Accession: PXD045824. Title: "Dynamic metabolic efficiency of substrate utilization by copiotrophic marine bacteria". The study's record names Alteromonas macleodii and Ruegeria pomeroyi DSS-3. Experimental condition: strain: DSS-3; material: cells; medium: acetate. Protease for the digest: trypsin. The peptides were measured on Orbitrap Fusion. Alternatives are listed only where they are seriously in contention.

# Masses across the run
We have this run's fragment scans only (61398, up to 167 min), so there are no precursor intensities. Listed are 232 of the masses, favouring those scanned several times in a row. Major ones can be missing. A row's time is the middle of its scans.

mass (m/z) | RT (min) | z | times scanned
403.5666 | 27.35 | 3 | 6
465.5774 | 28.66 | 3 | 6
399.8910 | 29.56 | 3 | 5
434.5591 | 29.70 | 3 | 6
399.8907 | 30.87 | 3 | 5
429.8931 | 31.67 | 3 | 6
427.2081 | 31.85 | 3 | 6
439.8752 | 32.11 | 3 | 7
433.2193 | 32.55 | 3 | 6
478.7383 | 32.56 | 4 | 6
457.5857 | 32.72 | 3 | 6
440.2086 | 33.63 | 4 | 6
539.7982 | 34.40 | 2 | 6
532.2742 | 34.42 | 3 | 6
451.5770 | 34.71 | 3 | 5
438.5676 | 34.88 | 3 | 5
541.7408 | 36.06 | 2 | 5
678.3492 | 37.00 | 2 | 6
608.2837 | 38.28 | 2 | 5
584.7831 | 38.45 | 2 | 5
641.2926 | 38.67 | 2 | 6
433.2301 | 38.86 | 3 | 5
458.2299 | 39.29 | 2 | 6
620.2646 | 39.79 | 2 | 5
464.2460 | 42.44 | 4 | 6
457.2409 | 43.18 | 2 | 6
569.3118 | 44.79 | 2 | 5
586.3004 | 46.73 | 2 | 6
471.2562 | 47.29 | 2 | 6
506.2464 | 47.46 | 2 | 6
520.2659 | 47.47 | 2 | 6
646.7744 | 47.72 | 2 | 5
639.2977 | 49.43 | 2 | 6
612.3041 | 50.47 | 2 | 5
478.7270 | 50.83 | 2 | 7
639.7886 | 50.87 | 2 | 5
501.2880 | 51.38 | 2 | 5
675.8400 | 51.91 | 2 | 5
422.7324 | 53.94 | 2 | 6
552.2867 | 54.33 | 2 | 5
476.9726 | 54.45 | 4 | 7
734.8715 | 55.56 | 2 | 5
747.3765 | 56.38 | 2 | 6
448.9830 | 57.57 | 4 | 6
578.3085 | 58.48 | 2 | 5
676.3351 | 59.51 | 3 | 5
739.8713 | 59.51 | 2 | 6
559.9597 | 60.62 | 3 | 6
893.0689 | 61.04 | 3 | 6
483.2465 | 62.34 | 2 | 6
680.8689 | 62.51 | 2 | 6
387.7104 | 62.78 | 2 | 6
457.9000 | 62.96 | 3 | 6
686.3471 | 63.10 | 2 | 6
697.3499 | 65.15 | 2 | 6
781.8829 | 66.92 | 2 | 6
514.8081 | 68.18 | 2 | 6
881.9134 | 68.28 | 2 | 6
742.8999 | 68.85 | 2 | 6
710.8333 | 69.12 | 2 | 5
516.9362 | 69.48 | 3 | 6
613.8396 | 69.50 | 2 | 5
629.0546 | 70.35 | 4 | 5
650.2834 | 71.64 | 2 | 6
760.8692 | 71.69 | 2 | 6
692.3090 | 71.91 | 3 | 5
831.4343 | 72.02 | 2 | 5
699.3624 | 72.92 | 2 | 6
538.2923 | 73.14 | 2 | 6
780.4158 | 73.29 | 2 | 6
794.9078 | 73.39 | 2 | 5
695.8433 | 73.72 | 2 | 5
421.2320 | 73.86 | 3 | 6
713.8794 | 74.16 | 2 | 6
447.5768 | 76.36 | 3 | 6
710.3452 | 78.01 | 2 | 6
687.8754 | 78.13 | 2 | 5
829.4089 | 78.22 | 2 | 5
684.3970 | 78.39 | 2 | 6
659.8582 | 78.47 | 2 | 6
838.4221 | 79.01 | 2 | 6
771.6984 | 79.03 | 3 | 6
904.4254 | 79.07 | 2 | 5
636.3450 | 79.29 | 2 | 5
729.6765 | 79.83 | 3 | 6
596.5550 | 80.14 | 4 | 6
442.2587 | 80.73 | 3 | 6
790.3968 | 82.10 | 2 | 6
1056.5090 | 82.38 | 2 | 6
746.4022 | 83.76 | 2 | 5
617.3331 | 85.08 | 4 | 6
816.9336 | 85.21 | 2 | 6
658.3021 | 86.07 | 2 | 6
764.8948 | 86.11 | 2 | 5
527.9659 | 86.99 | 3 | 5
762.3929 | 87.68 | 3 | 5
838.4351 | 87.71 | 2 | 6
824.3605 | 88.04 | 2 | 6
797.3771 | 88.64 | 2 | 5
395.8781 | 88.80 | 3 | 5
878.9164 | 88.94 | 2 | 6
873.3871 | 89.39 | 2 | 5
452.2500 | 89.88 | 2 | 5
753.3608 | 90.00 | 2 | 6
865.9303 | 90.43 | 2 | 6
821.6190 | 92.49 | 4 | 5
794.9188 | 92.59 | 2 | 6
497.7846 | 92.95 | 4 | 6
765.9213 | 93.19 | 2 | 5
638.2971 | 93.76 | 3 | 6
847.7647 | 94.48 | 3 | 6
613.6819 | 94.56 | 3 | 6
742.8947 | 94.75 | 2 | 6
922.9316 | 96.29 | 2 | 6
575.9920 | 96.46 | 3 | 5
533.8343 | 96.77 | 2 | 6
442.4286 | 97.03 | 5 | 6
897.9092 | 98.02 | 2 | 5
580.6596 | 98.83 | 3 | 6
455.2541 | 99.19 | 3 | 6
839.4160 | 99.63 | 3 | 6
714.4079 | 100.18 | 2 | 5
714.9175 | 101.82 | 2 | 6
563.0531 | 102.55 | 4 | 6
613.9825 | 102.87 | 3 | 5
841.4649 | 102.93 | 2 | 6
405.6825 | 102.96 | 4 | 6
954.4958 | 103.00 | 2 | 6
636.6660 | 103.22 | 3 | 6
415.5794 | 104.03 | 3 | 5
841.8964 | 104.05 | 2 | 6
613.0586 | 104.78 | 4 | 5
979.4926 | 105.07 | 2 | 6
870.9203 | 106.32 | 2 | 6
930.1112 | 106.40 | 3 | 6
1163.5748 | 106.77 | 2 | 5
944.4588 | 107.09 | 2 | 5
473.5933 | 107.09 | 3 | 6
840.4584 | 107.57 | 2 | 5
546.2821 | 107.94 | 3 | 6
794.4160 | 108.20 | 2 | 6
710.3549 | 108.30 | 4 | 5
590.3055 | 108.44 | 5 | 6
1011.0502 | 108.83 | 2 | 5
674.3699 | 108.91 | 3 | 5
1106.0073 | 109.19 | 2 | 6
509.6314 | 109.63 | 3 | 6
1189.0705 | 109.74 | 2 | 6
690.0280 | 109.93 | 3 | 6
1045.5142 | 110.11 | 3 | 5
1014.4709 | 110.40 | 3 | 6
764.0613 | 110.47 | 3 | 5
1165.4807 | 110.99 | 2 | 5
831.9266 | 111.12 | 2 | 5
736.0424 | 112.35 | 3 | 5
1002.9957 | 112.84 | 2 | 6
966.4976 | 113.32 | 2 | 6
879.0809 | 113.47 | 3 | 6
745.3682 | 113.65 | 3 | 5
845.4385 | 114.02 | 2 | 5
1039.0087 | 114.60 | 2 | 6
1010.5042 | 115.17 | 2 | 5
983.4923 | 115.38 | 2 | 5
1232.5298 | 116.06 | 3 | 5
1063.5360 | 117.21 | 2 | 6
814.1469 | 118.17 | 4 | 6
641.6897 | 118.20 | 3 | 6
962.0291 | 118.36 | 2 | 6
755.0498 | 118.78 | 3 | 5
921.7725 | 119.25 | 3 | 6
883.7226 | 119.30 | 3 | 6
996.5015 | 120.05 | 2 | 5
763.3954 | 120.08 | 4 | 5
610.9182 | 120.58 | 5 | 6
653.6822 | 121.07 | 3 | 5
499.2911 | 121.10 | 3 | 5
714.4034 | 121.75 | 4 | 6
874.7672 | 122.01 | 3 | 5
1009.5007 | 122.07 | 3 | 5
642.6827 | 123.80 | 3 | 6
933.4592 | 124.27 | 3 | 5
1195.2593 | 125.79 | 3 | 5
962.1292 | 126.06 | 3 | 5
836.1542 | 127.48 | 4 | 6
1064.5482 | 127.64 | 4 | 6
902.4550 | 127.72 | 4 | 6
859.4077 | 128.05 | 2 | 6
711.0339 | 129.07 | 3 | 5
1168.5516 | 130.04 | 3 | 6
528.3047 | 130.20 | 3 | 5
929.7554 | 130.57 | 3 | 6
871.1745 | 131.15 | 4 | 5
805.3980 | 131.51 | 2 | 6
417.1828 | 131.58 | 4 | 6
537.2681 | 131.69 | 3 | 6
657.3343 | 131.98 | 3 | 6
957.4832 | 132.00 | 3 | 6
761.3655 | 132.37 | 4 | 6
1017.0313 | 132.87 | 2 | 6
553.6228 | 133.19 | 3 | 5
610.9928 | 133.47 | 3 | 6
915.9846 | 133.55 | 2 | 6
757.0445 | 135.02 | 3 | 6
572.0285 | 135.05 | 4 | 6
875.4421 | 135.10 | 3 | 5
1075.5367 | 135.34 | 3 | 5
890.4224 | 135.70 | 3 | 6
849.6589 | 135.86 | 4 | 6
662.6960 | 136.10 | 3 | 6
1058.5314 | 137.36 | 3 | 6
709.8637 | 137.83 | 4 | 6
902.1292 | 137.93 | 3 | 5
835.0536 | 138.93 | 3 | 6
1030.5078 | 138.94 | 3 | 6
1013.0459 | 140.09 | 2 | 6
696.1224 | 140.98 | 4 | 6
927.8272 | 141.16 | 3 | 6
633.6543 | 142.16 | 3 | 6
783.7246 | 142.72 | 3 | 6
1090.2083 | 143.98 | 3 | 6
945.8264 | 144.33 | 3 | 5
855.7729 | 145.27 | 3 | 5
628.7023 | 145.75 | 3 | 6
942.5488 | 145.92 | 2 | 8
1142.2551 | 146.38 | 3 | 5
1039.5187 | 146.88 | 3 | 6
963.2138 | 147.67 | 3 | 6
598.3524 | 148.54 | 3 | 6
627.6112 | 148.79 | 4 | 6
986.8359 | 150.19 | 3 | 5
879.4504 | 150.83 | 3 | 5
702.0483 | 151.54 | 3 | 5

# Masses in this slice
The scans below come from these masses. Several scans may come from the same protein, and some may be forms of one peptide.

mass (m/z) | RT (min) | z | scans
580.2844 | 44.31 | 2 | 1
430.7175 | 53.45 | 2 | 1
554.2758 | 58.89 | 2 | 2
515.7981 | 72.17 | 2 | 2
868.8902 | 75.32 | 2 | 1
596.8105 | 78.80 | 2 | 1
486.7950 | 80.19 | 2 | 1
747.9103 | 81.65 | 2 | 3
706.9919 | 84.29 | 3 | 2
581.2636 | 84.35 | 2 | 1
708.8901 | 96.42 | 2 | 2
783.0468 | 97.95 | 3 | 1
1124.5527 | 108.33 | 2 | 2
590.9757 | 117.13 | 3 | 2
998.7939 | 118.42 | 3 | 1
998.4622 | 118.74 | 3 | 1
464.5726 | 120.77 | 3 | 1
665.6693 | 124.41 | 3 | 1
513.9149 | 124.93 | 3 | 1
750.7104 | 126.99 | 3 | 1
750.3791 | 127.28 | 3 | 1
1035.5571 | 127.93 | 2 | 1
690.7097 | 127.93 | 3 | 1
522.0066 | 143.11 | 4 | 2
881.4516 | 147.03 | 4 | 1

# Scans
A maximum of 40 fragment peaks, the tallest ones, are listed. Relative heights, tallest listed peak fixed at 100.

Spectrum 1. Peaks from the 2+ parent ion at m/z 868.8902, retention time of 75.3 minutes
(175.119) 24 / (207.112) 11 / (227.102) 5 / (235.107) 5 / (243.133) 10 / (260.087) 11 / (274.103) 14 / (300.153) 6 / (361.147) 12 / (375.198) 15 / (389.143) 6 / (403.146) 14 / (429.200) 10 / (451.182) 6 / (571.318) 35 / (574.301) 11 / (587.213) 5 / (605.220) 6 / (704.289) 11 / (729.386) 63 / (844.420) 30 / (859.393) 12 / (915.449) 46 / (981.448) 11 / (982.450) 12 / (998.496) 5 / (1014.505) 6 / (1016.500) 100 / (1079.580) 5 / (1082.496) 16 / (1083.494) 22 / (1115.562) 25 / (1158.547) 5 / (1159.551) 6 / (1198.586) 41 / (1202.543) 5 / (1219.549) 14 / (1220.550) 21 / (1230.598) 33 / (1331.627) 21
Sequence: unassigned
Seems to contain ions of: TGDEIHTSMEAGPFSR (2+), giving 175.119 -> y1+; 274.103 -> b3+; 403.146 -> b4+; 981.448 -> y9+; 1082.496 -> y10+; 1219.549 -> y11+

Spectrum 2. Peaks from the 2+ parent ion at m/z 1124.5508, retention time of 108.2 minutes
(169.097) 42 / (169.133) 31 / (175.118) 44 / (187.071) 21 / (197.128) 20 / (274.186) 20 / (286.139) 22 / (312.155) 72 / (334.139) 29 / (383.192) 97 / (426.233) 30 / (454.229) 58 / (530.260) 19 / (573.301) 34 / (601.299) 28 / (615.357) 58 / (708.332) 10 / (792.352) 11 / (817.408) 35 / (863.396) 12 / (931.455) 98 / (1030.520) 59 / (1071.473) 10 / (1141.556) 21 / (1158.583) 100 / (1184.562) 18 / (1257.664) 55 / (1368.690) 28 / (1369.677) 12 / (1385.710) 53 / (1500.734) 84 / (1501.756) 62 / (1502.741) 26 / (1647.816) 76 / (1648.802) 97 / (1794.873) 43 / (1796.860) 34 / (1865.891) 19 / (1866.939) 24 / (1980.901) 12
Sequence: APVDAFFDQVQVNSDNQVVR, 0.99
Protein: Glycine--tRNA ligase beta subunit (glyS, Q5LTQ5)
Ion assignments: 169.097 -> b2+; 169.133 -> internal PV-CO; 175.118 -> y1+; 187.071 -> internal DA; 197.128 -> internal PV; 274.186 -> y2+; 286.139 -> internal VDA; 312.155 -> internal PVD; 334.139 -> internal DAF; 383.192 -> b4+; 426.233 -> a5+; 454.229 -> b5+; 530.260 -> internal PVDAF; 573.301 -> a6+; 601.299 -> b6+; 615.357 -> y5+; 817.408 -> y7+; 863.396 -> b8+; 931.455 -> y8+; 1030.520 -> y9+; 1141.556 -> y10-NH3+; 1158.583 -> y10+; 1257.664 -> y11+; 1368.690 -> y12-NH3+; 1385.710 -> y12+; 1500.734 -> y13+; 1647.816 -> y14+; 1794.873 -> y15+; 1865.891 -> y16+

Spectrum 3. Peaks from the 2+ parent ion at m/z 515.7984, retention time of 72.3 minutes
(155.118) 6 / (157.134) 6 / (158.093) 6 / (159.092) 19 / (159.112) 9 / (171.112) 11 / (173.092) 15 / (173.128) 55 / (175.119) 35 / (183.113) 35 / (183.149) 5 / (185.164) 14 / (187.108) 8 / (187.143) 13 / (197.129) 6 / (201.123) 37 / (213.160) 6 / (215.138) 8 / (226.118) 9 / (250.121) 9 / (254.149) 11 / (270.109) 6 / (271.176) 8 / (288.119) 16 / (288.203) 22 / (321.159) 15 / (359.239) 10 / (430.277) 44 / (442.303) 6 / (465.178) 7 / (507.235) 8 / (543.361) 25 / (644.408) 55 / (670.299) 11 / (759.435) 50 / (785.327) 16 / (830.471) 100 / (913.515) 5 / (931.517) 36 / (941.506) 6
Sequence: VTADTIAALR, 0.99
Protein: Probable nicotinate-nucleotide adenylyltransferase (nadD, Q5LW93)
Ion assignments: 158.093 -> y1-NH3+; 173.092 -> internal TA; 173.128 -> a2+; 175.119 -> y1+; 183.113 -> b2-H2O+; 187.143 -> internal TI-CO; 197.129 -> internal TI-H2O; 201.123 -> b2+; 215.138 -> internal TI; 254.149 -> b3-H2O+; 270.109 -> internal TAD-H2O; 271.176 -> y2-NH3+; 288.119 -> internal TAD; 288.203 -> y2+; 359.239 -> y3+; 430.277 -> y4+; 543.361 -> y5+; 644.408 -> y6+; 759.435 -> y7+; 830.471 -> y8+; 913.515 -> y9-H2O+; 931.517 -> y9+

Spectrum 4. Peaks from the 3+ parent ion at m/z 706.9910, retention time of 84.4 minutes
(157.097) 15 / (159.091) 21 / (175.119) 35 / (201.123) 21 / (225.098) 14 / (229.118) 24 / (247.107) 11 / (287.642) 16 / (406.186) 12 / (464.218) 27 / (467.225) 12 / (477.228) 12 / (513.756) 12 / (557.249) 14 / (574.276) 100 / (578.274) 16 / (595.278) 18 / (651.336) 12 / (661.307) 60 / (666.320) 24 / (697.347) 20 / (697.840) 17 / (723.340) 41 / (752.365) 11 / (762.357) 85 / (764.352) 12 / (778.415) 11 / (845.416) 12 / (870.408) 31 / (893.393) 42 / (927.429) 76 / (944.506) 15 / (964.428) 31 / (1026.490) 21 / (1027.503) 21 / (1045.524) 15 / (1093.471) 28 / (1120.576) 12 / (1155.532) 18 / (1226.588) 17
Sequence: HSLEQAGFGVEAMTSPAAC[+57.0215]R, 0.99
Protein: Mth938-like domain-containing protein (SPO2318, Q5LR14)
Ion assignments: 157.097 -> internal GV; 175.119 -> y1+; 201.123 -> internal SL; 225.098 -> b2+; 229.118 -> internal VE; 287.642 -> y5++; 406.186 -> y3+; 464.218 -> b9++; 467.225 -> b4+; 477.228 -> y4+; 513.756 -> b10++; 557.249 -> y5-NH3+; 574.276 -> y5+; 578.274 -> b11++; 595.278 -> b5+; 661.307 -> y6+; 666.320 -> b6+; 723.340 -> b7+; 762.357 -> y7+; 764.352 -> b15-H2O++; 870.408 -> b8+; 893.393 -> y8+; 927.429 -> b9+; 964.428 -> y9+; 1026.490 -> b10+; 1093.471 -> y10+; 1155.532 -> b11+; 1226.588 -> b12+

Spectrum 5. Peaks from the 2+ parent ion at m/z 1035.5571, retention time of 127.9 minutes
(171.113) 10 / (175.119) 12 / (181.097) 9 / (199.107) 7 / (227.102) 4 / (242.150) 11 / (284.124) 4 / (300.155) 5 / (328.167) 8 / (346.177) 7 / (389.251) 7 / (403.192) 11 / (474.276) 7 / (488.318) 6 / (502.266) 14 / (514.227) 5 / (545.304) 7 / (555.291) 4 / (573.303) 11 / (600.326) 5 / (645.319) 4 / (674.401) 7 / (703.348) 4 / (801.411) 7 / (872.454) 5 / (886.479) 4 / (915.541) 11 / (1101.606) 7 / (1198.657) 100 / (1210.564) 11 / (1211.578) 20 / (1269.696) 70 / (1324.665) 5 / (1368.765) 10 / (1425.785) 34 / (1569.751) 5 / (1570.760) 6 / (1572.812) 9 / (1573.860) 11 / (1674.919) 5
Sequence: LGEPTFGVAPGEGALWVTLR, 0.99
Protein: Amidohydrolase family protein (SPO2101, Q5LRM4)
Ion assignments: 171.113 -> b2+; 175.119 -> y1+; 181.097 -> internal PT-H2O; 199.107 -> internal PT; 227.102 -> internal EP; 242.150 -> internal GAL; 284.124 -> internal GEP; 300.155 -> b3+; 328.167 -> internal PTF-H2O; 346.177 -> internal PTF; 389.251 -> y3+; 488.318 -> y4+; 502.266 -> internal PTFGV; 573.303 -> internal PTFGVA; 645.319 -> b6+; 674.401 -> y5+; 801.411 -> b8+; 872.454 -> b9+; 915.541 -> y8+; 1101.606 -> y10+; 1198.657 -> y11+; 1269.696 -> y12+; 1368.765 -> y13+; 1425.785 -> y14+

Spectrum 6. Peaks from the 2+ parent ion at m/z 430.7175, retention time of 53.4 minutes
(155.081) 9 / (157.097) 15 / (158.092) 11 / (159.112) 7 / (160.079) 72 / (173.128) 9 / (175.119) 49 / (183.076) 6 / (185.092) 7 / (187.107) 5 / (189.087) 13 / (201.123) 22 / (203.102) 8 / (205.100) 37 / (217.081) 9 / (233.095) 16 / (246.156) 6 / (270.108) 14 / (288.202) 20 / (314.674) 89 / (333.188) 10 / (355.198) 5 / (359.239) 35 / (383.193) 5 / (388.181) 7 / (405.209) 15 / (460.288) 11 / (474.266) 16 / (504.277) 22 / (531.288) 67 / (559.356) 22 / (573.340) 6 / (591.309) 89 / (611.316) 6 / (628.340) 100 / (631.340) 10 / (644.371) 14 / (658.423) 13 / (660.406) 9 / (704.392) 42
Sequence: MTPGDLAR, 0.99
Protein: Amidohydrolase family protein (SPO2101, Q5LRM4)
Ion assignments: 155.081 -> internal PG; 158.092 -> y1-NH3+; 175.119 -> y1+; 205.100 -> a2+; 233.095 -> b2+; 246.156 -> y2+; 270.108 -> internal PGD; 314.674 -> y6++; 359.239 -> y3+; 383.193 -> internal PGDL; 474.266 -> y4+; 531.288 -> y5+; 611.316 -> y6-NH3+; 628.340 -> y6+
Probably co-isolated: GVISVTER (2+), giving 157.097 -> b2+; 405.209 -> y3+; 504.277 -> y4+; 591.309 -> y5+; 704.392 -> y6+

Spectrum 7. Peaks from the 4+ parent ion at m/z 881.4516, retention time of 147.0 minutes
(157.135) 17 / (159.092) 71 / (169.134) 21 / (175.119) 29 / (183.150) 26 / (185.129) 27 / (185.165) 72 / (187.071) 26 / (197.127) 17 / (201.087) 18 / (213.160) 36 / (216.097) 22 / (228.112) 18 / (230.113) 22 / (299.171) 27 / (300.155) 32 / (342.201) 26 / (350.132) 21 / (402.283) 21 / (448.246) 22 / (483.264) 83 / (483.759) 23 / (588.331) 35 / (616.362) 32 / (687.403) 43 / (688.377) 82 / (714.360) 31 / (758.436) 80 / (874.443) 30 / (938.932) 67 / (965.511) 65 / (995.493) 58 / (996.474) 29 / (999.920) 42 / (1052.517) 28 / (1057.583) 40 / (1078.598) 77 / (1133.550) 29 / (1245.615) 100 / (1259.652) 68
Sequence: unidentified
Seems to contain ions of: LNRPDALNALNTQLLGELC[+57.0215]TALEEADGNDKVR (4+), giving 175.119 -> y1+; 402.283 -> y3+; 688.377 -> y6+; 874.443 -> y8+; 965.511 -> b9+; 1078.598 -> b10+; 1245.615 -> y11+

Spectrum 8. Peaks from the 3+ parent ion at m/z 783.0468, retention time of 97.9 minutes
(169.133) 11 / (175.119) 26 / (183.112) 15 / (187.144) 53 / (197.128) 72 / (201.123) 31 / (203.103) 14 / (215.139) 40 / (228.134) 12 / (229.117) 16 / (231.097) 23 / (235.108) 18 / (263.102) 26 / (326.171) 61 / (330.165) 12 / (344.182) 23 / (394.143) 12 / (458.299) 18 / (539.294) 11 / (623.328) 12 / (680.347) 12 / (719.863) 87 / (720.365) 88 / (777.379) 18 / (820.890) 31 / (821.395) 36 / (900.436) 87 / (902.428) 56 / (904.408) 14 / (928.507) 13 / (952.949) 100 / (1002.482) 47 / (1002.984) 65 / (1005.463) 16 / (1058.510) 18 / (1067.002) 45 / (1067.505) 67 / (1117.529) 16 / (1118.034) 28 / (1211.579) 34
Sequence: LTEVTYSDARPVDGYGPGFFR, 0.99
Protein: Mth938-like domain-containing protein (SPO2318, Q5LR14)
Ion assignments: 175.119 -> y1+; 183.112 -> internal VT-H2O; 187.144 -> a2+; 197.128 -> b2-H2O+; 201.123 -> internal VT; 203.103 -> internal TE-CO; 215.139 -> b2+; 229.117 -> internal EV; 231.097 -> internal TE; 326.171 -> b3-H2O+; 330.165 -> internal TEV; 344.182 -> b3+; 623.328 -> y5+; 680.347 -> y6+; 719.863 -> y13++; 720.365 -> y13++ M+1; 777.379 -> y14++; 820.890 -> y15++; 821.395 -> y15++ M+1; 900.436 -> y8+; 902.428 -> y16++; 952.949 -> y17++; 1002.482 -> y18++; 1002.984 -> y18++ M+1; 1067.002 -> y19++; 1067.505 -> y19++ M+1; 1117.529 -> y20++; 1118.034 -> y20++ M+1; 1211.579 -> y11+

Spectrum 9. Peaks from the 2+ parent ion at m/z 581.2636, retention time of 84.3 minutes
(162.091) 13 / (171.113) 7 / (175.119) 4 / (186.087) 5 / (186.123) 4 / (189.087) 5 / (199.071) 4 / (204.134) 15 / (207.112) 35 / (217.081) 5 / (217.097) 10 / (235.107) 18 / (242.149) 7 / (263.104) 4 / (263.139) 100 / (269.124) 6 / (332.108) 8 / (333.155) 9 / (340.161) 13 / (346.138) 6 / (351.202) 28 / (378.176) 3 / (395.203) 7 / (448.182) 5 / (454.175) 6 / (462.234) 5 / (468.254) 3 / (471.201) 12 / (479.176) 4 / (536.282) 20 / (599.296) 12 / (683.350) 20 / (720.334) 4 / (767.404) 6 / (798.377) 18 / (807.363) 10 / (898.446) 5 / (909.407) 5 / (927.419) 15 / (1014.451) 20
Sequence: FSEDFGQFGK, 0.99
Protein: Amidohydrolase family protein (SPO2101, Q5LRM4)
Ion assignments: 186.087 -> internal GQ; 186.123 -> y2-H2O+; 189.087 -> internal SE-CO; 199.071 -> internal SE-H2O; 204.134 -> y2+; 207.112 -> a2+; 217.081 -> internal SE; 217.097 -> b2-H2O+; 235.107 -> b2+; 263.104 -> internal DF; 332.108 -> internal SED; 333.155 -> internal FGQ; 346.138 -> b3-H2O+; 351.202 -> y3+; 448.182 -> internal DFGQ; 462.234 -> y4-NH3+; 479.176 -> b4+; 536.282 -> y5+; 683.350 -> y6+; 798.377 -> y7+; 909.407 -> y8-H2O+; 927.419 -> y8+; 1014.451 -> y9+

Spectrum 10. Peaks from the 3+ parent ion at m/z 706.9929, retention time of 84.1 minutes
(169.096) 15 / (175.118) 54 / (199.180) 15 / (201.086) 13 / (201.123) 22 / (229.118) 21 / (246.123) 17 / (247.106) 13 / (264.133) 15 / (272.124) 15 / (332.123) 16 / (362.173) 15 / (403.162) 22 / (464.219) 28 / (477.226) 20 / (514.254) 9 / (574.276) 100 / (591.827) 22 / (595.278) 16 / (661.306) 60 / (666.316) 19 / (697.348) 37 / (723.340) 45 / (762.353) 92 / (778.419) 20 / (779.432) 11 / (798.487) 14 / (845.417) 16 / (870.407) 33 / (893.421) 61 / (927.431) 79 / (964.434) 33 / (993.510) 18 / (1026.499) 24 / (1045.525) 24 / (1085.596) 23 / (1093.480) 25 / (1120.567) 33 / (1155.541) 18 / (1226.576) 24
Same precursor as scan 4 and at about the same time. The peaks in common include scan 4's b12+, y1+, y4+, y5+, y6+, y7+, y9+ and y10+.
Sequence: HSLEQAGFGVEAMTSPAAC[+57.0215]R, 0.99
Protein: Mth938-like domain-containing protein (SPO2318, Q5LR14)
Ion assignments: 169.096 -> internal PA; 175.118 -> y1+; 201.086 -> internal EA; 201.123 -> internal SL; 229.118 -> internal VE; 362.173 -> b7++; 464.219 -> b9++; 477.226 -> y4+; 574.276 -> y5+; 595.278 -> b5+; 661.306 -> y6+; 666.316 -> b6+; 723.340 -> b7+; 762.353 -> y7+; 870.407 -> b8+; 927.431 -> b9+; 964.434 -> y9+; 1026.499 -> b10+; 1093.480 -> y10+; 1155.541 -> b11+; 1226.576 -> b12+

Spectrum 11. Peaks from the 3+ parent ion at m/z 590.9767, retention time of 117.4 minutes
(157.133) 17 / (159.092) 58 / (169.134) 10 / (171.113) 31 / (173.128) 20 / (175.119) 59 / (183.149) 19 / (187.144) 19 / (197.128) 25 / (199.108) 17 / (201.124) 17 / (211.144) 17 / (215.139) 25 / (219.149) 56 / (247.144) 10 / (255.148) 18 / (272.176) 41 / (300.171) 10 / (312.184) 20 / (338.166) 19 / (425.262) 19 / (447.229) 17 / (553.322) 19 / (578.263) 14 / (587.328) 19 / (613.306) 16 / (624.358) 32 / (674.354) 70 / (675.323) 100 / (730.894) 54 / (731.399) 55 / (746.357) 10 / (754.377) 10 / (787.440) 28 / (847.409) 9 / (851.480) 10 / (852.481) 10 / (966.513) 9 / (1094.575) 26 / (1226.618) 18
Sequence: FVWLMGADNLAQLHR, 0.99
Protein: Probable nicotinate-nucleotide adenylyltransferase (nadD, Q5LW93)
Ion assignments: 159.092 -> W immonium; 175.119 -> y1+; 219.149 -> a2+; 247.144 -> b2+; 425.262 -> y3+; 553.322 -> y4+; 613.306 -> y11++; 624.358 -> y5+; 754.377 -> y13-NH3++; 851.480 -> y7+; 852.481 -> y7+ M+1; 966.513 -> y8+; 1094.575 -> y10+
Probably co-isolated: LTQALITALTAPMSQGR (3+), giving 215.139 -> b2+; 447.229 -> y4+; 675.323 -> y6+; 746.357 -> y7+; 847.409 -> y8+

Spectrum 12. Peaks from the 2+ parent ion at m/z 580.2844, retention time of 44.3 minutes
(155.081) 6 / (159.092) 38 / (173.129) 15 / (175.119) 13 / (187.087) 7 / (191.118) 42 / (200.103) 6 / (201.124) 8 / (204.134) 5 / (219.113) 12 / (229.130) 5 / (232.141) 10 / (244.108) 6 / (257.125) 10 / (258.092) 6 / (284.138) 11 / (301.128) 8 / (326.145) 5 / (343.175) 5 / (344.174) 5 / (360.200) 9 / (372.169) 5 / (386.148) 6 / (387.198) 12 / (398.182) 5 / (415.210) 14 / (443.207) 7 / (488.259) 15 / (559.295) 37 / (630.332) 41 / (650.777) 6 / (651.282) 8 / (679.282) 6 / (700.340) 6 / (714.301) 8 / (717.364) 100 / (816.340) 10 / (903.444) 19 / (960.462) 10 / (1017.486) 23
Sequence: AAGGWSAAQQGR, 0.99
Protein: Probable nicotinate-nucleotide adenylyltransferase (nadD, Q5LW93)
Ion assignments: 159.092 -> W immonium; 175.119 -> y1+; 200.103 -> b3+; 229.130 -> a4+; 232.141 -> y2+; 244.108 -> internal GW; 257.125 -> b4+; 301.128 -> internal GGW; 343.175 -> y3-NH3+; 360.200 -> y3+; 372.169 -> internal AGGW; 415.210 -> a5+; 443.207 -> b5+; 488.259 -> y4+; 559.295 -> y5+; 630.332 -> y6+; 700.340 -> y7-NH3+; 717.364 -> y7+; 903.444 -> y8+; 960.462 -> y9+; 1017.486 -> y10+

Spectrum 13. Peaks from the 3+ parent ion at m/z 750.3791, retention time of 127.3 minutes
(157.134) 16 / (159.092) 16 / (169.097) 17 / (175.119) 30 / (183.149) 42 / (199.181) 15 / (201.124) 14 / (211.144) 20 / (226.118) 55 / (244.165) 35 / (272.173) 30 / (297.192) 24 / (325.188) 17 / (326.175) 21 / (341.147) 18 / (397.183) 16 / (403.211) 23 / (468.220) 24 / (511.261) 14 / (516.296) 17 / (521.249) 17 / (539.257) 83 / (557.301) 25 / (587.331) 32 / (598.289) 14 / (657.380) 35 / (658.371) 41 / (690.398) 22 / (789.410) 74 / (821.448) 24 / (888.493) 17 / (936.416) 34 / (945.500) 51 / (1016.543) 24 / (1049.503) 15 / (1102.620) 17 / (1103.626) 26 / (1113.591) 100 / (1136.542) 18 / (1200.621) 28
Sequence: TSHAAAPQDGLSPAGVMAALMPR, 0.99
Protein: Amidohydrolase family protein (SPO2101, Q5LRM4)
Ion assignments: 169.097 -> internal AP; 175.119 -> y1+; 201.124 -> internal LS; 226.118 -> internal PQ; 272.173 -> y2+; 325.188 -> internal PAGV; 341.147 -> internal PQD; 397.183 -> b4+; 403.211 -> y3+; 468.220 -> b5+; 511.261 -> a6+; 516.296 -> y4+; 521.249 -> b6-H2O+; 539.257 -> b6+; 557.301 -> y11++; 587.331 -> y5+; 658.371 -> y6+; 789.410 -> y7+; 936.416 -> b10+; 945.500 -> y9+; 1016.543 -> y10+; 1049.503 -> b11+; 1113.591 -> y11+; 1136.542 -> b12+; 1200.621 -> y12+

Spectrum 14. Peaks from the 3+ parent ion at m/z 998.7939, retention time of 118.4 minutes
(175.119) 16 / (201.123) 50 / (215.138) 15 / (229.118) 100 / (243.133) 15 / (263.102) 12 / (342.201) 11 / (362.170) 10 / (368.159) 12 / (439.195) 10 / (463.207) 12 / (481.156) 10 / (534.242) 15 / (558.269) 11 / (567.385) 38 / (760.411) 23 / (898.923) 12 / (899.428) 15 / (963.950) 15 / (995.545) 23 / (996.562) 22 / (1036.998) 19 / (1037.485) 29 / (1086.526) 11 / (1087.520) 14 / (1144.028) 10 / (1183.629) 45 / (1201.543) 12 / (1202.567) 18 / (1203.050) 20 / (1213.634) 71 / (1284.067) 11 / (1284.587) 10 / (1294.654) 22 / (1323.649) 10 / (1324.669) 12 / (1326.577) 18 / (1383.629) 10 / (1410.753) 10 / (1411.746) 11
Sequence: VEISYDDVFEAC[+57.0215]TNHPAAVDLLAGAC[+57.0215]R via the M+1 peak, 0.90
Protein: Amidohydrolase family protein (SPO2101, Q5LRM4)
Ion assignments: 175.119 -> y1+; 201.123 -> a2+; 215.138 -> internal EI-CO; 229.118 -> b2+; 243.133 -> internal EI; 342.201 -> b3+; 362.170 -> internal DVF; 463.207 -> y4+; 481.156 -> internal SYDD; 534.242 -> y5+; 760.411 -> y7+; 898.923 -> y17++; 899.428 -> y17++ M+1; 1086.526 -> y20++; 1144.028 -> y21++; 1201.543 -> y22++; 1213.634 -> y12+

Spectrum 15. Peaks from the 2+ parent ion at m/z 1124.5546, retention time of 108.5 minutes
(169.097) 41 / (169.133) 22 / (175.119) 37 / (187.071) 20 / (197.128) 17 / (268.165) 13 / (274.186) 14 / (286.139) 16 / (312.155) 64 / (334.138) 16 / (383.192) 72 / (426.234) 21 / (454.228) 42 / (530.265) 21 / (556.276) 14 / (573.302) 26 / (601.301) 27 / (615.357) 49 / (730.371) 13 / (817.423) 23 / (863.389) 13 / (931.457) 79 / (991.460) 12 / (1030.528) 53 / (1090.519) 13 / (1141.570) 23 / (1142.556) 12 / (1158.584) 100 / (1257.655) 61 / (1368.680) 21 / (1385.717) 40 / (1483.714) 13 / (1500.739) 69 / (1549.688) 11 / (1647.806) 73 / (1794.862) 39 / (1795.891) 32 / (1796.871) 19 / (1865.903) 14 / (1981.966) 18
Same precursor as scan 2 and at about the same time. Shared peaks include scan 2's y9+, y10+, y11+, y12+, y13+, y14+, y15+ and y16+.
Sequence: APVDAFFDQVQVNSDNQVVR, 0.99
Protein: Glycine--tRNA ligase beta subunit (glyS, Q5LTQ5)
Ion assignments: 169.097 -> b2+; 169.133 -> internal PV-CO; 175.119 -> y1+; 187.071 -> internal DA; 197.128 -> internal PV; 268.165 -> b3+; 274.186 -> y2+; 286.139 -> internal VDA; 312.155 -> internal PVD; 334.138 -> internal DAF; 383.192 -> b4+; 426.234 -> a5+; 454.228 -> b5+; 573.302 -> a6+; 601.301 -> b6+; 615.357 -> y5+; 817.423 -> y7+; 863.389 -> b8+; 931.457 -> y8+; 991.460 -> b9+; 1030.528 -> y9+; 1090.519 -> b10+; 1141.570 -> y10-NH3+; 1158.584 -> y10+; 1257.655 -> y11+; 1368.680 -> y12-NH3+; 1385.717 -> y12+; 1483.714 -> y13-NH3+; 1500.739 -> y13+; 1647.806 -> y14+; 1794.862 -> y15+; 1865.903 -> y16+

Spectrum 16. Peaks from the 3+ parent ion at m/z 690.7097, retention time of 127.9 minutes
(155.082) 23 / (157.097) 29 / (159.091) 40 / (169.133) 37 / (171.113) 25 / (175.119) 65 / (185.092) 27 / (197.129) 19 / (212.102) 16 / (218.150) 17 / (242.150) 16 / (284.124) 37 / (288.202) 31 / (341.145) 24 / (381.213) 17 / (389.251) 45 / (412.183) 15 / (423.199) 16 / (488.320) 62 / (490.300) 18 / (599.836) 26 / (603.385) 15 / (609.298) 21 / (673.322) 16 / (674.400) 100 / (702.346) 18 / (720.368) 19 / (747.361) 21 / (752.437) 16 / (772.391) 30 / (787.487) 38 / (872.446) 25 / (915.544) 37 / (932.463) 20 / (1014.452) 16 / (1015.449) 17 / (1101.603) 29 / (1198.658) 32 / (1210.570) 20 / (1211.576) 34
The same neutral mass as scan 5, at another charge and at about the same time. The peaks in common include scan 5's b9+, y1+, y3+, y4+, y5+, y8+, y10+ and y11+.
Sequence: LGEPTFGVAPGEGALWVTLR, 0.90
Protein: Amidohydrolase family protein (SPO2101, Q5LRM4)
Ion assignments: 155.082 -> internal PG; 157.097 -> internal GV; 159.091 -> W immonium; 171.113 -> b2+; 175.119 -> y1+; 242.150 -> internal GAL; 284.124 -> internal GEP; 288.202 -> y2+; 341.145 -> internal PGEG; 389.251 -> y3+; 412.183 -> internal PGEGA; 488.320 -> y4+; 599.836 -> y11++; 674.400 -> y5+; 702.346 -> b7+; 787.487 -> y6+; 872.446 -> b9+; 915.544 -> y8+; 1101.603 -> y10+; 1198.658 -> y11+

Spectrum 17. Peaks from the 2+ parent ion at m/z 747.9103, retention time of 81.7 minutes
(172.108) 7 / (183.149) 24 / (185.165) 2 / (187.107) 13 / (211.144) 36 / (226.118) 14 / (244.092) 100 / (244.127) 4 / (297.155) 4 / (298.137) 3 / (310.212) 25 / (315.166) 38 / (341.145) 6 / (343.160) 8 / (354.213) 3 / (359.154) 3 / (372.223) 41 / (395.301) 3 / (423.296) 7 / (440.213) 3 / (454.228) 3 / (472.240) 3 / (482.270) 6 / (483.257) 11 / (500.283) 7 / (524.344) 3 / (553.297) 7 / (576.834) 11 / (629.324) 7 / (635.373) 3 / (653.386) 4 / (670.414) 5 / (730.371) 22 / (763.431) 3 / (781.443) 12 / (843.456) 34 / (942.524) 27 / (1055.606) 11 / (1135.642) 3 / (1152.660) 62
Sequence: AGDVPLVLTEQPQK, 0.99
Protein: Amidohydrolase family protein (SPO2101, Q5LRM4)
Ion assignments: 183.149 -> internal PL-CO; 211.144 -> internal PL; 226.118 -> internal QP; 244.092 -> b3+; 310.212 -> internal VPL; 315.166 -> a4+; 341.145 -> internal TEQ-H2O; 343.160 -> b4+; 354.213 -> y3-H2O+; 359.154 -> internal TEQ; 372.223 -> y3+; 423.296 -> internal PLVL; 440.213 -> b5+; 472.240 -> internal LTEQ; 482.270 -> y4-H2O+; 483.257 -> y4-NH3+; 500.283 -> y4+; 524.344 -> internal PLVLT; 553.297 -> b6+; 576.834 -> y10++; 629.324 -> y5+; 653.386 -> internal PLVLTE; 730.371 -> y6+; 843.456 -> y7+; 942.524 -> y8+; 1055.606 -> y9+; 1135.642 -> y10-NH3+; 1152.660 -> y10+

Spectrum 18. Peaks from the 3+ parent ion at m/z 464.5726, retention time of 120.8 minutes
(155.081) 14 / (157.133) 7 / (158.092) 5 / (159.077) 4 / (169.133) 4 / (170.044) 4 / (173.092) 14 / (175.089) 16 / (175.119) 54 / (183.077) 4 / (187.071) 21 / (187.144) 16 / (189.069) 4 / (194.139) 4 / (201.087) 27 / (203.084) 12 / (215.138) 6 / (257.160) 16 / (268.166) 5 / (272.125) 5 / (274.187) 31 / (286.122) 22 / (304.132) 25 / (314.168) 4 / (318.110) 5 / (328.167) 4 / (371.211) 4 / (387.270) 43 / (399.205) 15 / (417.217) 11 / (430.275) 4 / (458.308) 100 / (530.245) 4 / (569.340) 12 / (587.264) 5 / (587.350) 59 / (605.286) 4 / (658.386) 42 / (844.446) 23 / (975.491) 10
Sequence: MATLMGEAEALVR, 0.99
Protein: Amidohydrolase family protein (SPO2101, Q5LRM4)
Ion assignments: 155.081 -> internal AT-H2O; 158.092 -> y1-NH3+; 159.077 -> internal GE-CO; 173.092 -> internal AT; 175.089 -> a2+; 175.119 -> y1+; 183.077 -> internal EA-H2O; 187.071 -> internal GE; 187.144 -> internal TL-CO; 189.069 -> internal MG; 194.139 -> y3++; 201.087 -> internal EA; 203.084 -> b2+; 215.138 -> internal TL; 257.160 -> y2-NH3+; 272.125 -> internal AEA; 274.187 -> y2+; 286.122 -> b3-H2O+; 304.132 -> b3+; 314.168 -> internal EAL; 318.110 -> internal MGE; 387.270 -> y3+; 399.205 -> b4-H2O+; 417.217 -> b4+; 458.308 -> y4+; 530.245 -> b5-H2O+; 569.340 -> y5-H2O+; 587.264 -> b6-H2O+; 587.350 -> y5+; 658.386 -> y6+; 844.446 -> y8+; 975.491 -> y9+

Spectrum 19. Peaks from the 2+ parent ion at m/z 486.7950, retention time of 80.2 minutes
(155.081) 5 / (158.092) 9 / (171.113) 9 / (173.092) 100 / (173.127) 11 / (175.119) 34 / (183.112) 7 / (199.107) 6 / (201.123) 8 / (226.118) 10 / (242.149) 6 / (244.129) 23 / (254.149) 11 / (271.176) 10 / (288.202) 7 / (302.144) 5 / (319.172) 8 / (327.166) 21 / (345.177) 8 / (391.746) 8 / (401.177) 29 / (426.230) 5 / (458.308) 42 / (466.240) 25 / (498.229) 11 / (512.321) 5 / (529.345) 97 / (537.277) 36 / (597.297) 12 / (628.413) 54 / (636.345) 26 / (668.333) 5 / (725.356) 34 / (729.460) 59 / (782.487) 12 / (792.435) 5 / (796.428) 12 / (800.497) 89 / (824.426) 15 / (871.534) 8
Sequence: TAATVAGLLR, 0.99
Protein: Amidohydrolase family protein (SPO2101, Q5LRM4)
Ion assignments: 155.081 -> b2-H2O+; 158.092 -> y1-NH3+; 171.113 -> internal VA; 173.092 -> b2+; 173.127 -> internal TV-CO; 175.119 -> y1+; 183.112 -> internal TV-H2O; 201.123 -> internal TV; 226.118 -> b3-H2O+; 242.149 -> internal AGL; 244.129 -> b3+; 271.176 -> y2-NH3+; 288.202 -> y2+; 327.166 -> b4-H2O+; 345.177 -> b4+; 391.746 -> y8-H2O++; 426.230 -> b5-H2O+; 458.308 -> y4+; 512.321 -> y5-NH3+; 529.345 -> y5+; 628.413 -> y6+; 729.460 -> y7+; 782.487 -> y8-H2O+; 800.497 -> y8+; 871.534 -> y9+
Probably co-isolated: REDPVAGVVAFSGR (3+), giving 319.172 -> y3+; 401.177 -> b3+; 466.240 -> y4+; 498.229 -> b4+; 537.277 -> y5+; 597.297 -> b5+; 636.345 -> y6+; 668.333 -> b6+; 725.356 -> b7+; 792.435 -> y8+; 824.426 -> b8+

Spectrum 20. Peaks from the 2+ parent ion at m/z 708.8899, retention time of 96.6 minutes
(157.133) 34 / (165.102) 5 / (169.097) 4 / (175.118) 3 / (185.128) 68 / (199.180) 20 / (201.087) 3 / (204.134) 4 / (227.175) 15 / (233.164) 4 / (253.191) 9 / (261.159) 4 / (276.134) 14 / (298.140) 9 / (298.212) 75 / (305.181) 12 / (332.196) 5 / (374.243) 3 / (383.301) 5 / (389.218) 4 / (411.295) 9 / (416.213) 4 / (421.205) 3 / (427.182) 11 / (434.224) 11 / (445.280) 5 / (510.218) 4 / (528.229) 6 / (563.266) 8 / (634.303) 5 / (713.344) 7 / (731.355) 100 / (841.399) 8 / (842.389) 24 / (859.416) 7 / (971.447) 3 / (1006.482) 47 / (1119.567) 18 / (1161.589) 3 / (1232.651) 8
Sequence: AILIFQPAEETGK, 0.99
Protein: Amidohydrolase family protein (SPO2101, Q5LRM4)
Ion assignments: 157.133 -> a2+; 169.097 -> internal PA; 185.128 -> b2+; 199.180 -> internal IL-CO; 201.087 -> internal AE; 204.134 -> y2+; 227.175 -> internal IL; 233.164 -> internal IF-CO; 261.159 -> internal IF; 276.134 -> internal FQ; 298.140 -> internal PAE; 298.212 -> b3+; 305.181 -> y3+; 374.243 -> internal LIF; 383.301 -> a4+; 389.218 -> internal IFQ; 411.295 -> b4+; 416.213 -> y4-H2O+; 421.205 -> y8-H2O++; 427.182 -> internal PAEE; 434.224 -> y4+; 528.229 -> internal PAEET; 563.266 -> y5+; 634.303 -> y6+; 713.344 -> y7-H2O+; 731.355 -> y7+; 841.399 -> y8-H2O+; 842.389 -> y8-NH3+; 859.416 -> y8+; 1006.482 -> y9+; 1119.567 -> y10+; 1232.651 -> y11+

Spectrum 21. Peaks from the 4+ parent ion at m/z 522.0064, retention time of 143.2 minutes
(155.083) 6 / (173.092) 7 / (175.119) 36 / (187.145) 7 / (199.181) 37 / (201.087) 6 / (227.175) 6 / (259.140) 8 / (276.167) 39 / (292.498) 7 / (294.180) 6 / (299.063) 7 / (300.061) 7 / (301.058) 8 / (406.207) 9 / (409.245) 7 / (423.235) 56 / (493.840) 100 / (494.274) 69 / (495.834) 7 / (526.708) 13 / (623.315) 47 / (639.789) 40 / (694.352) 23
Sequence: unidentified

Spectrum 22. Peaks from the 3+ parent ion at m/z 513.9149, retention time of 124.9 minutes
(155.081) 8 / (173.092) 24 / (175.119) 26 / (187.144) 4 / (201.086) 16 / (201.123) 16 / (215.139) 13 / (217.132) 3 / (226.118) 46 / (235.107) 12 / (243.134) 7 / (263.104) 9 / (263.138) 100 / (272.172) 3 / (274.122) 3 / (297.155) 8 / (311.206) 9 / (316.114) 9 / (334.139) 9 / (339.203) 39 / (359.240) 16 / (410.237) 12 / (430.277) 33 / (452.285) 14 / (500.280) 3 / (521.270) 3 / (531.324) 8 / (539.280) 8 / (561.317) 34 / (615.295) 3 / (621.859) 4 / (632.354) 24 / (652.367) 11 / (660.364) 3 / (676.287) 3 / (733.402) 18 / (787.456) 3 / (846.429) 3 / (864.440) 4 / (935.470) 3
Sequence: AEDFAAAMTAMAALR, 0.99
Protein: Glycine--tRNA ligase beta subunit (glyS, Q5LTQ5)
Ion assignments: 173.092 -> a2+; 175.119 -> y1+; 201.086 -> b2+; 274.122 -> internal AAM; 316.114 -> b3+; 334.139 -> internal DFA; 359.240 -> y3+; 430.277 -> y4+; 539.280 -> y11++; 561.317 -> y5+; 632.354 -> y6+; 676.287 -> b7+; 733.402 -> y7+; 846.429 -> y8-H2O+; 864.440 -> y8+

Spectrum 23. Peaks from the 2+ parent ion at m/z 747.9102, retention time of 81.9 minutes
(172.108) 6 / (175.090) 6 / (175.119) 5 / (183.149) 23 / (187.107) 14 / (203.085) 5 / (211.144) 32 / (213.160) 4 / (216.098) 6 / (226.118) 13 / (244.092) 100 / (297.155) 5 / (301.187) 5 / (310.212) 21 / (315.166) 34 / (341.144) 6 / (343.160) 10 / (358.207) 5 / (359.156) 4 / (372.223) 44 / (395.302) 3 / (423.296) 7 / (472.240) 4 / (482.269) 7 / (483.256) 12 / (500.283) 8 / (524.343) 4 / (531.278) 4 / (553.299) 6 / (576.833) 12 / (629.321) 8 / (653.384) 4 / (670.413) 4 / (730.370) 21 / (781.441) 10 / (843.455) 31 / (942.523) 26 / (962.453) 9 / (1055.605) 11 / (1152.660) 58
The same precursor as scan 17 and at about the same time. Recurring here: that scan's y4+, y5+, y6+, y7+, y8+, y9+, y10+ and y10++.
Sequence: AGDVPLVLTEQPQK, 0.99
Protein: Amidohydrolase family protein (SPO2101, Q5LRM4)
Ion assignments: 183.149 -> internal PL-CO; 211.144 -> internal PL; 213.160 -> internal LV; 216.098 -> a3+; 226.118 -> internal QP; 244.092 -> b3+; 310.212 -> internal VPL; 315.166 -> a4+; 341.144 -> internal TEQ-H2O; 343.160 -> b4+; 359.156 -> internal TEQ; 372.223 -> y3+; 423.296 -> internal PLVL; 472.240 -> internal LTEQ; 482.269 -> y4-H2O+; 483.256 -> y4-NH3+; 500.283 -> y4+; 524.343 -> internal PLVLT; 553.299 -> b6+; 576.833 -> y10++; 629.321 -> y5+; 653.384 -> internal PLVLTE; 730.370 -> y6+; 843.455 -> y7+; 942.523 -> y8+; 1055.605 -> y9+; 1152.660 -> y10+

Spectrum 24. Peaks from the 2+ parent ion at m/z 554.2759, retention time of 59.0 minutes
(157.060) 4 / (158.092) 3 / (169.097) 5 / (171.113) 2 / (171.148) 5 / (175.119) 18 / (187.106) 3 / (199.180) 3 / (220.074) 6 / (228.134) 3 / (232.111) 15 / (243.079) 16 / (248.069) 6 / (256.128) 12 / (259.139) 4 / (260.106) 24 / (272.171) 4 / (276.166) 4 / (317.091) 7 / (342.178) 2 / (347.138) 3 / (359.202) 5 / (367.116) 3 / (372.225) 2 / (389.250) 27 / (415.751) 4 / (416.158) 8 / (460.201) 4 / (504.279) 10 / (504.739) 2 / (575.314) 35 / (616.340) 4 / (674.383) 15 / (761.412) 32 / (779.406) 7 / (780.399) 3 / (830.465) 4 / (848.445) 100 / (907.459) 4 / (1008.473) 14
Sequence: VC[+57.0215]SSVADLTR, 0.99
Protein: Glycine--tRNA ligase beta subunit (glyS, Q5LTQ5)
Ion assignments: 158.092 -> y1-NH3+; 169.097 -> internal SV-H2O; 171.113 -> internal VA; 175.119 -> y1+; 187.106 -> internal SV; 220.074 -> internal C[+57.0215]S-CO; 232.111 -> a2+; 248.069 -> internal C[+57.0215]S; 259.139 -> y2-NH3+; 260.106 -> b2+; 276.166 -> y2+; 347.138 -> b3+; 372.225 -> y3-NH3+; 389.250 -> y3+; 416.158 -> b4-H2O+; 504.279 -> y4+; 504.739 -> y9++; 575.314 -> y5+; 674.383 -> y6+; 761.412 -> y7+; 848.445 -> y8+; 1008.473 -> y9+

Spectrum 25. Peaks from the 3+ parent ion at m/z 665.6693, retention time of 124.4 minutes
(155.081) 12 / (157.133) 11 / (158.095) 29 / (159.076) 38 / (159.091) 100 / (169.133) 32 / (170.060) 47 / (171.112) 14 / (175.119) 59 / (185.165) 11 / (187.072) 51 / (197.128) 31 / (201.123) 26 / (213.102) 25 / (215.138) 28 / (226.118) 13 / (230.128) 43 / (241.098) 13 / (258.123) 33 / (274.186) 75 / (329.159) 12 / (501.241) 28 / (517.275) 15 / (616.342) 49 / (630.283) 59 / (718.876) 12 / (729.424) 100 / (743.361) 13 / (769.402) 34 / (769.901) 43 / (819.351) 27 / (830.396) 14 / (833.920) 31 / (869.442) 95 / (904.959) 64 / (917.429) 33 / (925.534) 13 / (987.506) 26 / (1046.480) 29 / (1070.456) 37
Sequence: unidentified

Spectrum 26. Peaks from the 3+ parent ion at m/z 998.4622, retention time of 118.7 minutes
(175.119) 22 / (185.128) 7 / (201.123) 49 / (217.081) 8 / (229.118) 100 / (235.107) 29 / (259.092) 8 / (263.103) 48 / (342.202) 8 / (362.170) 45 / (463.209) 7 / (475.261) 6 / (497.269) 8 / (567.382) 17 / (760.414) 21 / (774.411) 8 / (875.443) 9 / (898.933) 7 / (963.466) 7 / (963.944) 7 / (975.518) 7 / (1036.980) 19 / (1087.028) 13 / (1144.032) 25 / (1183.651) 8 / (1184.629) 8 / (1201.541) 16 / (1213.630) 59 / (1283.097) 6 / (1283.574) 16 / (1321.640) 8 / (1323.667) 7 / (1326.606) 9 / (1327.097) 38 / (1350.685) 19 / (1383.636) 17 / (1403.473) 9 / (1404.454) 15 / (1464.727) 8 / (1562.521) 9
Sequence: VEISYDDVFEAC[+57.0215]TNHPAAVDLLAGAC[+57.0215]R, 0.99
Protein: Amidohydrolase family protein (SPO2101, Q5LRM4)
Ion assignments: 175.119 -> y1+; 185.128 -> internal LA; 201.123 -> a2+; 229.118 -> b2+; 342.202 -> b3+; 362.170 -> internal DVF; 463.209 -> y4+; 760.414 -> y7+; 875.443 -> y8+; 898.933 -> y17++; 963.466 -> y18++; 1036.980 -> y19++; 1144.032 -> y21++; 1201.541 -> y22++; 1213.630 -> y12+; 1283.097 -> y23++; 1326.606 -> y24++; 1350.685 -> y13+; 1464.727 -> y14+

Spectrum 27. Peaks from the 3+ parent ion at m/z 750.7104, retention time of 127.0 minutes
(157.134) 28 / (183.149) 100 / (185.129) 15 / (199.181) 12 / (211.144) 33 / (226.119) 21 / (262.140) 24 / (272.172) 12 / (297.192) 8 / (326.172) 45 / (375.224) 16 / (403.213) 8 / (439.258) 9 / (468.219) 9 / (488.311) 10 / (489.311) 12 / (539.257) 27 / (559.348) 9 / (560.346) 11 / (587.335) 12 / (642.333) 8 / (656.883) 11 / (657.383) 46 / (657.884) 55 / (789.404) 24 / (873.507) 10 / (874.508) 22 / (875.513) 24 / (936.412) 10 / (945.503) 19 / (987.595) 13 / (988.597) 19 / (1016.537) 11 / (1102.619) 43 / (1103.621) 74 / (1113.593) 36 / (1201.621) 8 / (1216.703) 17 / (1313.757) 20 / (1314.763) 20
Sequence: TSHAAAPQDGLSPAGVMAALMPR via the M+1 peak, 0.90
Protein: Amidohydrolase family protein (SPO2101, Q5LRM4)
Ion assignments: 272.172 -> y2+; 403.213 -> y3+; 468.219 -> b5+; 539.257 -> b6+; 587.335 -> y5+; 789.404 -> y7+; 936.412 -> b10+; 945.503 -> y9+; 1016.537 -> y10+; 1113.593 -> y11+

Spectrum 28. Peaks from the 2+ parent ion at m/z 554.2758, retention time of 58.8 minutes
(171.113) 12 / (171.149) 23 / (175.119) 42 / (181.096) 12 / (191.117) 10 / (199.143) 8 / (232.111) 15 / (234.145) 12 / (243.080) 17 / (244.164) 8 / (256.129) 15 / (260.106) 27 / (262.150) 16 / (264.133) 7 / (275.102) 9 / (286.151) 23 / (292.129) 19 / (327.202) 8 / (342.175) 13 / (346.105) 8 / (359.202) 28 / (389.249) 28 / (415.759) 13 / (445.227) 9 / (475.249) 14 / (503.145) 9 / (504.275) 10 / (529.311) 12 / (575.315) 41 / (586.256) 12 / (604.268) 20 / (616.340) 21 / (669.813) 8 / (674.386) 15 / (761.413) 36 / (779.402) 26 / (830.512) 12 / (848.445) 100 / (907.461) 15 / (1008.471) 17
The same precursor as scan 24 and at about the same time. Shared peaks include scan 24's y1+, y3+, y4+, y5+, y6+, y7+, y8+ and y9+.
Sequence: VC[+57.0215]SSVADLTR, 0.99
Protein: Glycine--tRNA ligase beta subunit (glyS, Q5LTQ5)
Ion assignments: 171.113 -> internal VA; 175.119 -> y1+; 232.111 -> a2+; 260.106 -> b2+; 389.249 -> y3+; 504.275 -> y4+; 575.315 -> y5+; 586.256 -> b6-H2O+; 604.268 -> b6+; 674.386 -> y6+; 761.413 -> y7+; 848.445 -> y8+; 1008.471 -> y9+

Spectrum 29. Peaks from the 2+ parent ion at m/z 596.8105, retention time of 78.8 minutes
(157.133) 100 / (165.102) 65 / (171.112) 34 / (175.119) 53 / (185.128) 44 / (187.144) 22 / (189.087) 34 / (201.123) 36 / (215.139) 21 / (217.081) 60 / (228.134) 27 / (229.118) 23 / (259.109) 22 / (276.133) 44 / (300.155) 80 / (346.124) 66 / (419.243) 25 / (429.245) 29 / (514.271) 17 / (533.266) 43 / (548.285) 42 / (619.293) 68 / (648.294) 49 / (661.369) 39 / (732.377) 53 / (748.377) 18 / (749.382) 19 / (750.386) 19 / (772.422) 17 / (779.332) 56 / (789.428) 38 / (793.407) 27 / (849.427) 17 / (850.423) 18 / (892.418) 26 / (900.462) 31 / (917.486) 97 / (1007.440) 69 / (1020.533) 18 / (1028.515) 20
Sequence: FQQQIEMLR, 0.99
Protein: DUF4174 domain-containing protein (SPO1103, Q5LUF1)
Ion assignments: 175.119 -> y1+; 259.109 -> b2-NH3+; 276.133 -> b2+; 419.243 -> y3+; 514.271 -> y8-H2O++; 548.285 -> y4+; 661.369 -> y5+; 789.428 -> y6+; 900.462 -> y7-NH3+; 917.486 -> y7+; 1028.515 -> y8-NH3+

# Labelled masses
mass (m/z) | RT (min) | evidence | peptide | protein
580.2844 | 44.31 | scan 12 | AAGGWSAAQQGR | nadD
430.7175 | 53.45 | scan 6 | MTPGDLAR | Amidohydrolase family protein (Q5LRM4)
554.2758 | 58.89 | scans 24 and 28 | VC[+57.0215]SSVADLTR | glyS
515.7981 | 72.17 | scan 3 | VTADTIAALR | nadD
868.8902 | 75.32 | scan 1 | unknown | -
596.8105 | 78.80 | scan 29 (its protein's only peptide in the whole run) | FQQQIEMLR | DUF4174 domain-containing protein (Q5LUF1) (rests on one peptide)
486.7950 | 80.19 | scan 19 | TAATVAGLLR | Amidohydrolase family protein (Q5LRM4)
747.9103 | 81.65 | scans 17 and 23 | AGDVPLVLTEQPQK | Amidohydrolase family protein (Q5LRM4)
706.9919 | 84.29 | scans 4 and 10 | HSLEQAGFGVEAMTSPAAC[+57.0215]R | Mth938-like domain-containing protein (Q5LR14)
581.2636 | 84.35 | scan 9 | FSEDFGQFGK | Amidohydrolase family protein (Q5LRM4)
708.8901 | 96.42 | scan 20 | AILIFQPAEETGK | Amidohydrolase family protein (Q5LRM4)
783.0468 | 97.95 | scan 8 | LTEVTYSDARPVDGYGPGFFR | Mth938-like domain-containing protein (Q5LR14)
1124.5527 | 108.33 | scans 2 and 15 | APVDAFFDQVQVNSDNQVVR | glyS
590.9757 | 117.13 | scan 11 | FVWLMGADNLAQLHR | nadD
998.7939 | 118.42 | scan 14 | VEISYDDVFEAC[+57.0215]TNHPAAVDLLAGAC[+57.0215]R via the M+1 peak | Amidohydrolase family protein (Q5LRM4)
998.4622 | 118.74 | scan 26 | VEISYDDVFEAC[+57.0215]TNHPAAVDLLAGAC[+57.0215]R | Amidohydrolase family protein (Q5LRM4)
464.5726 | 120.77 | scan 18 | MATLMGEAEALVR | Amidohydrolase family protein (Q5LRM4)
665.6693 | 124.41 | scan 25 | unknown | -
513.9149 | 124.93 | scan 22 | AEDFAAAMTAMAALR | glyS
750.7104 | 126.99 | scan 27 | TSHAAAPQDGLSPAGVMAALMPR via the M+1 peak | Amidohydrolase family protein (Q5LRM4)
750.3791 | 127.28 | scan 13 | TSHAAAPQDGLSPAGVMAALMPR | Amidohydrolase family protein (Q5LRM4)
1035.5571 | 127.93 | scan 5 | LGEPTFGVAPGEGALWVTLR | Amidohydrolase family protein (Q5LRM4)
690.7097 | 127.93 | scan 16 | LGEPTFGVAPGEGALWVTLR | Amidohydrolase family protein (Q5LRM4)
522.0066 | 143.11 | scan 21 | unknown | -
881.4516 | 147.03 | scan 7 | unknown | -

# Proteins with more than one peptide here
- Scans 2, 15, 22, 24 and 28: 3 peptides of Glycine--tRNA ligase beta subunit (glyS, Q5LTQ5). These scans cover residues 676-710 and 723-732 of its 735 residues.
- Scans 3, 11 and 12: 3 peptides of Probable nicotinate-nucleotide adenylyltransferase (nadD, Q5LW93). These scans cover residues 91-100, 108-122 and 194-205 of its 213 residues.
- Scans 4, 8 and 10: 2 peptides of Mth938-like domain-containing protein (SPO2318, Q5LR14). These scans cover residues 3-23 and 79-98 of its 117 residues.
- Scans 5, 6, 9, 13, 14, 16, 17, 18, 19, 20, 23, 26 and 27: 9 peptides of Amidohydrolase family protein (SPO2101, Q5LRM4). These scans cover residues 1-8, 29-38, 123-135, 190-212, 236-255, 262-274 and 284-334 of its 390 residues.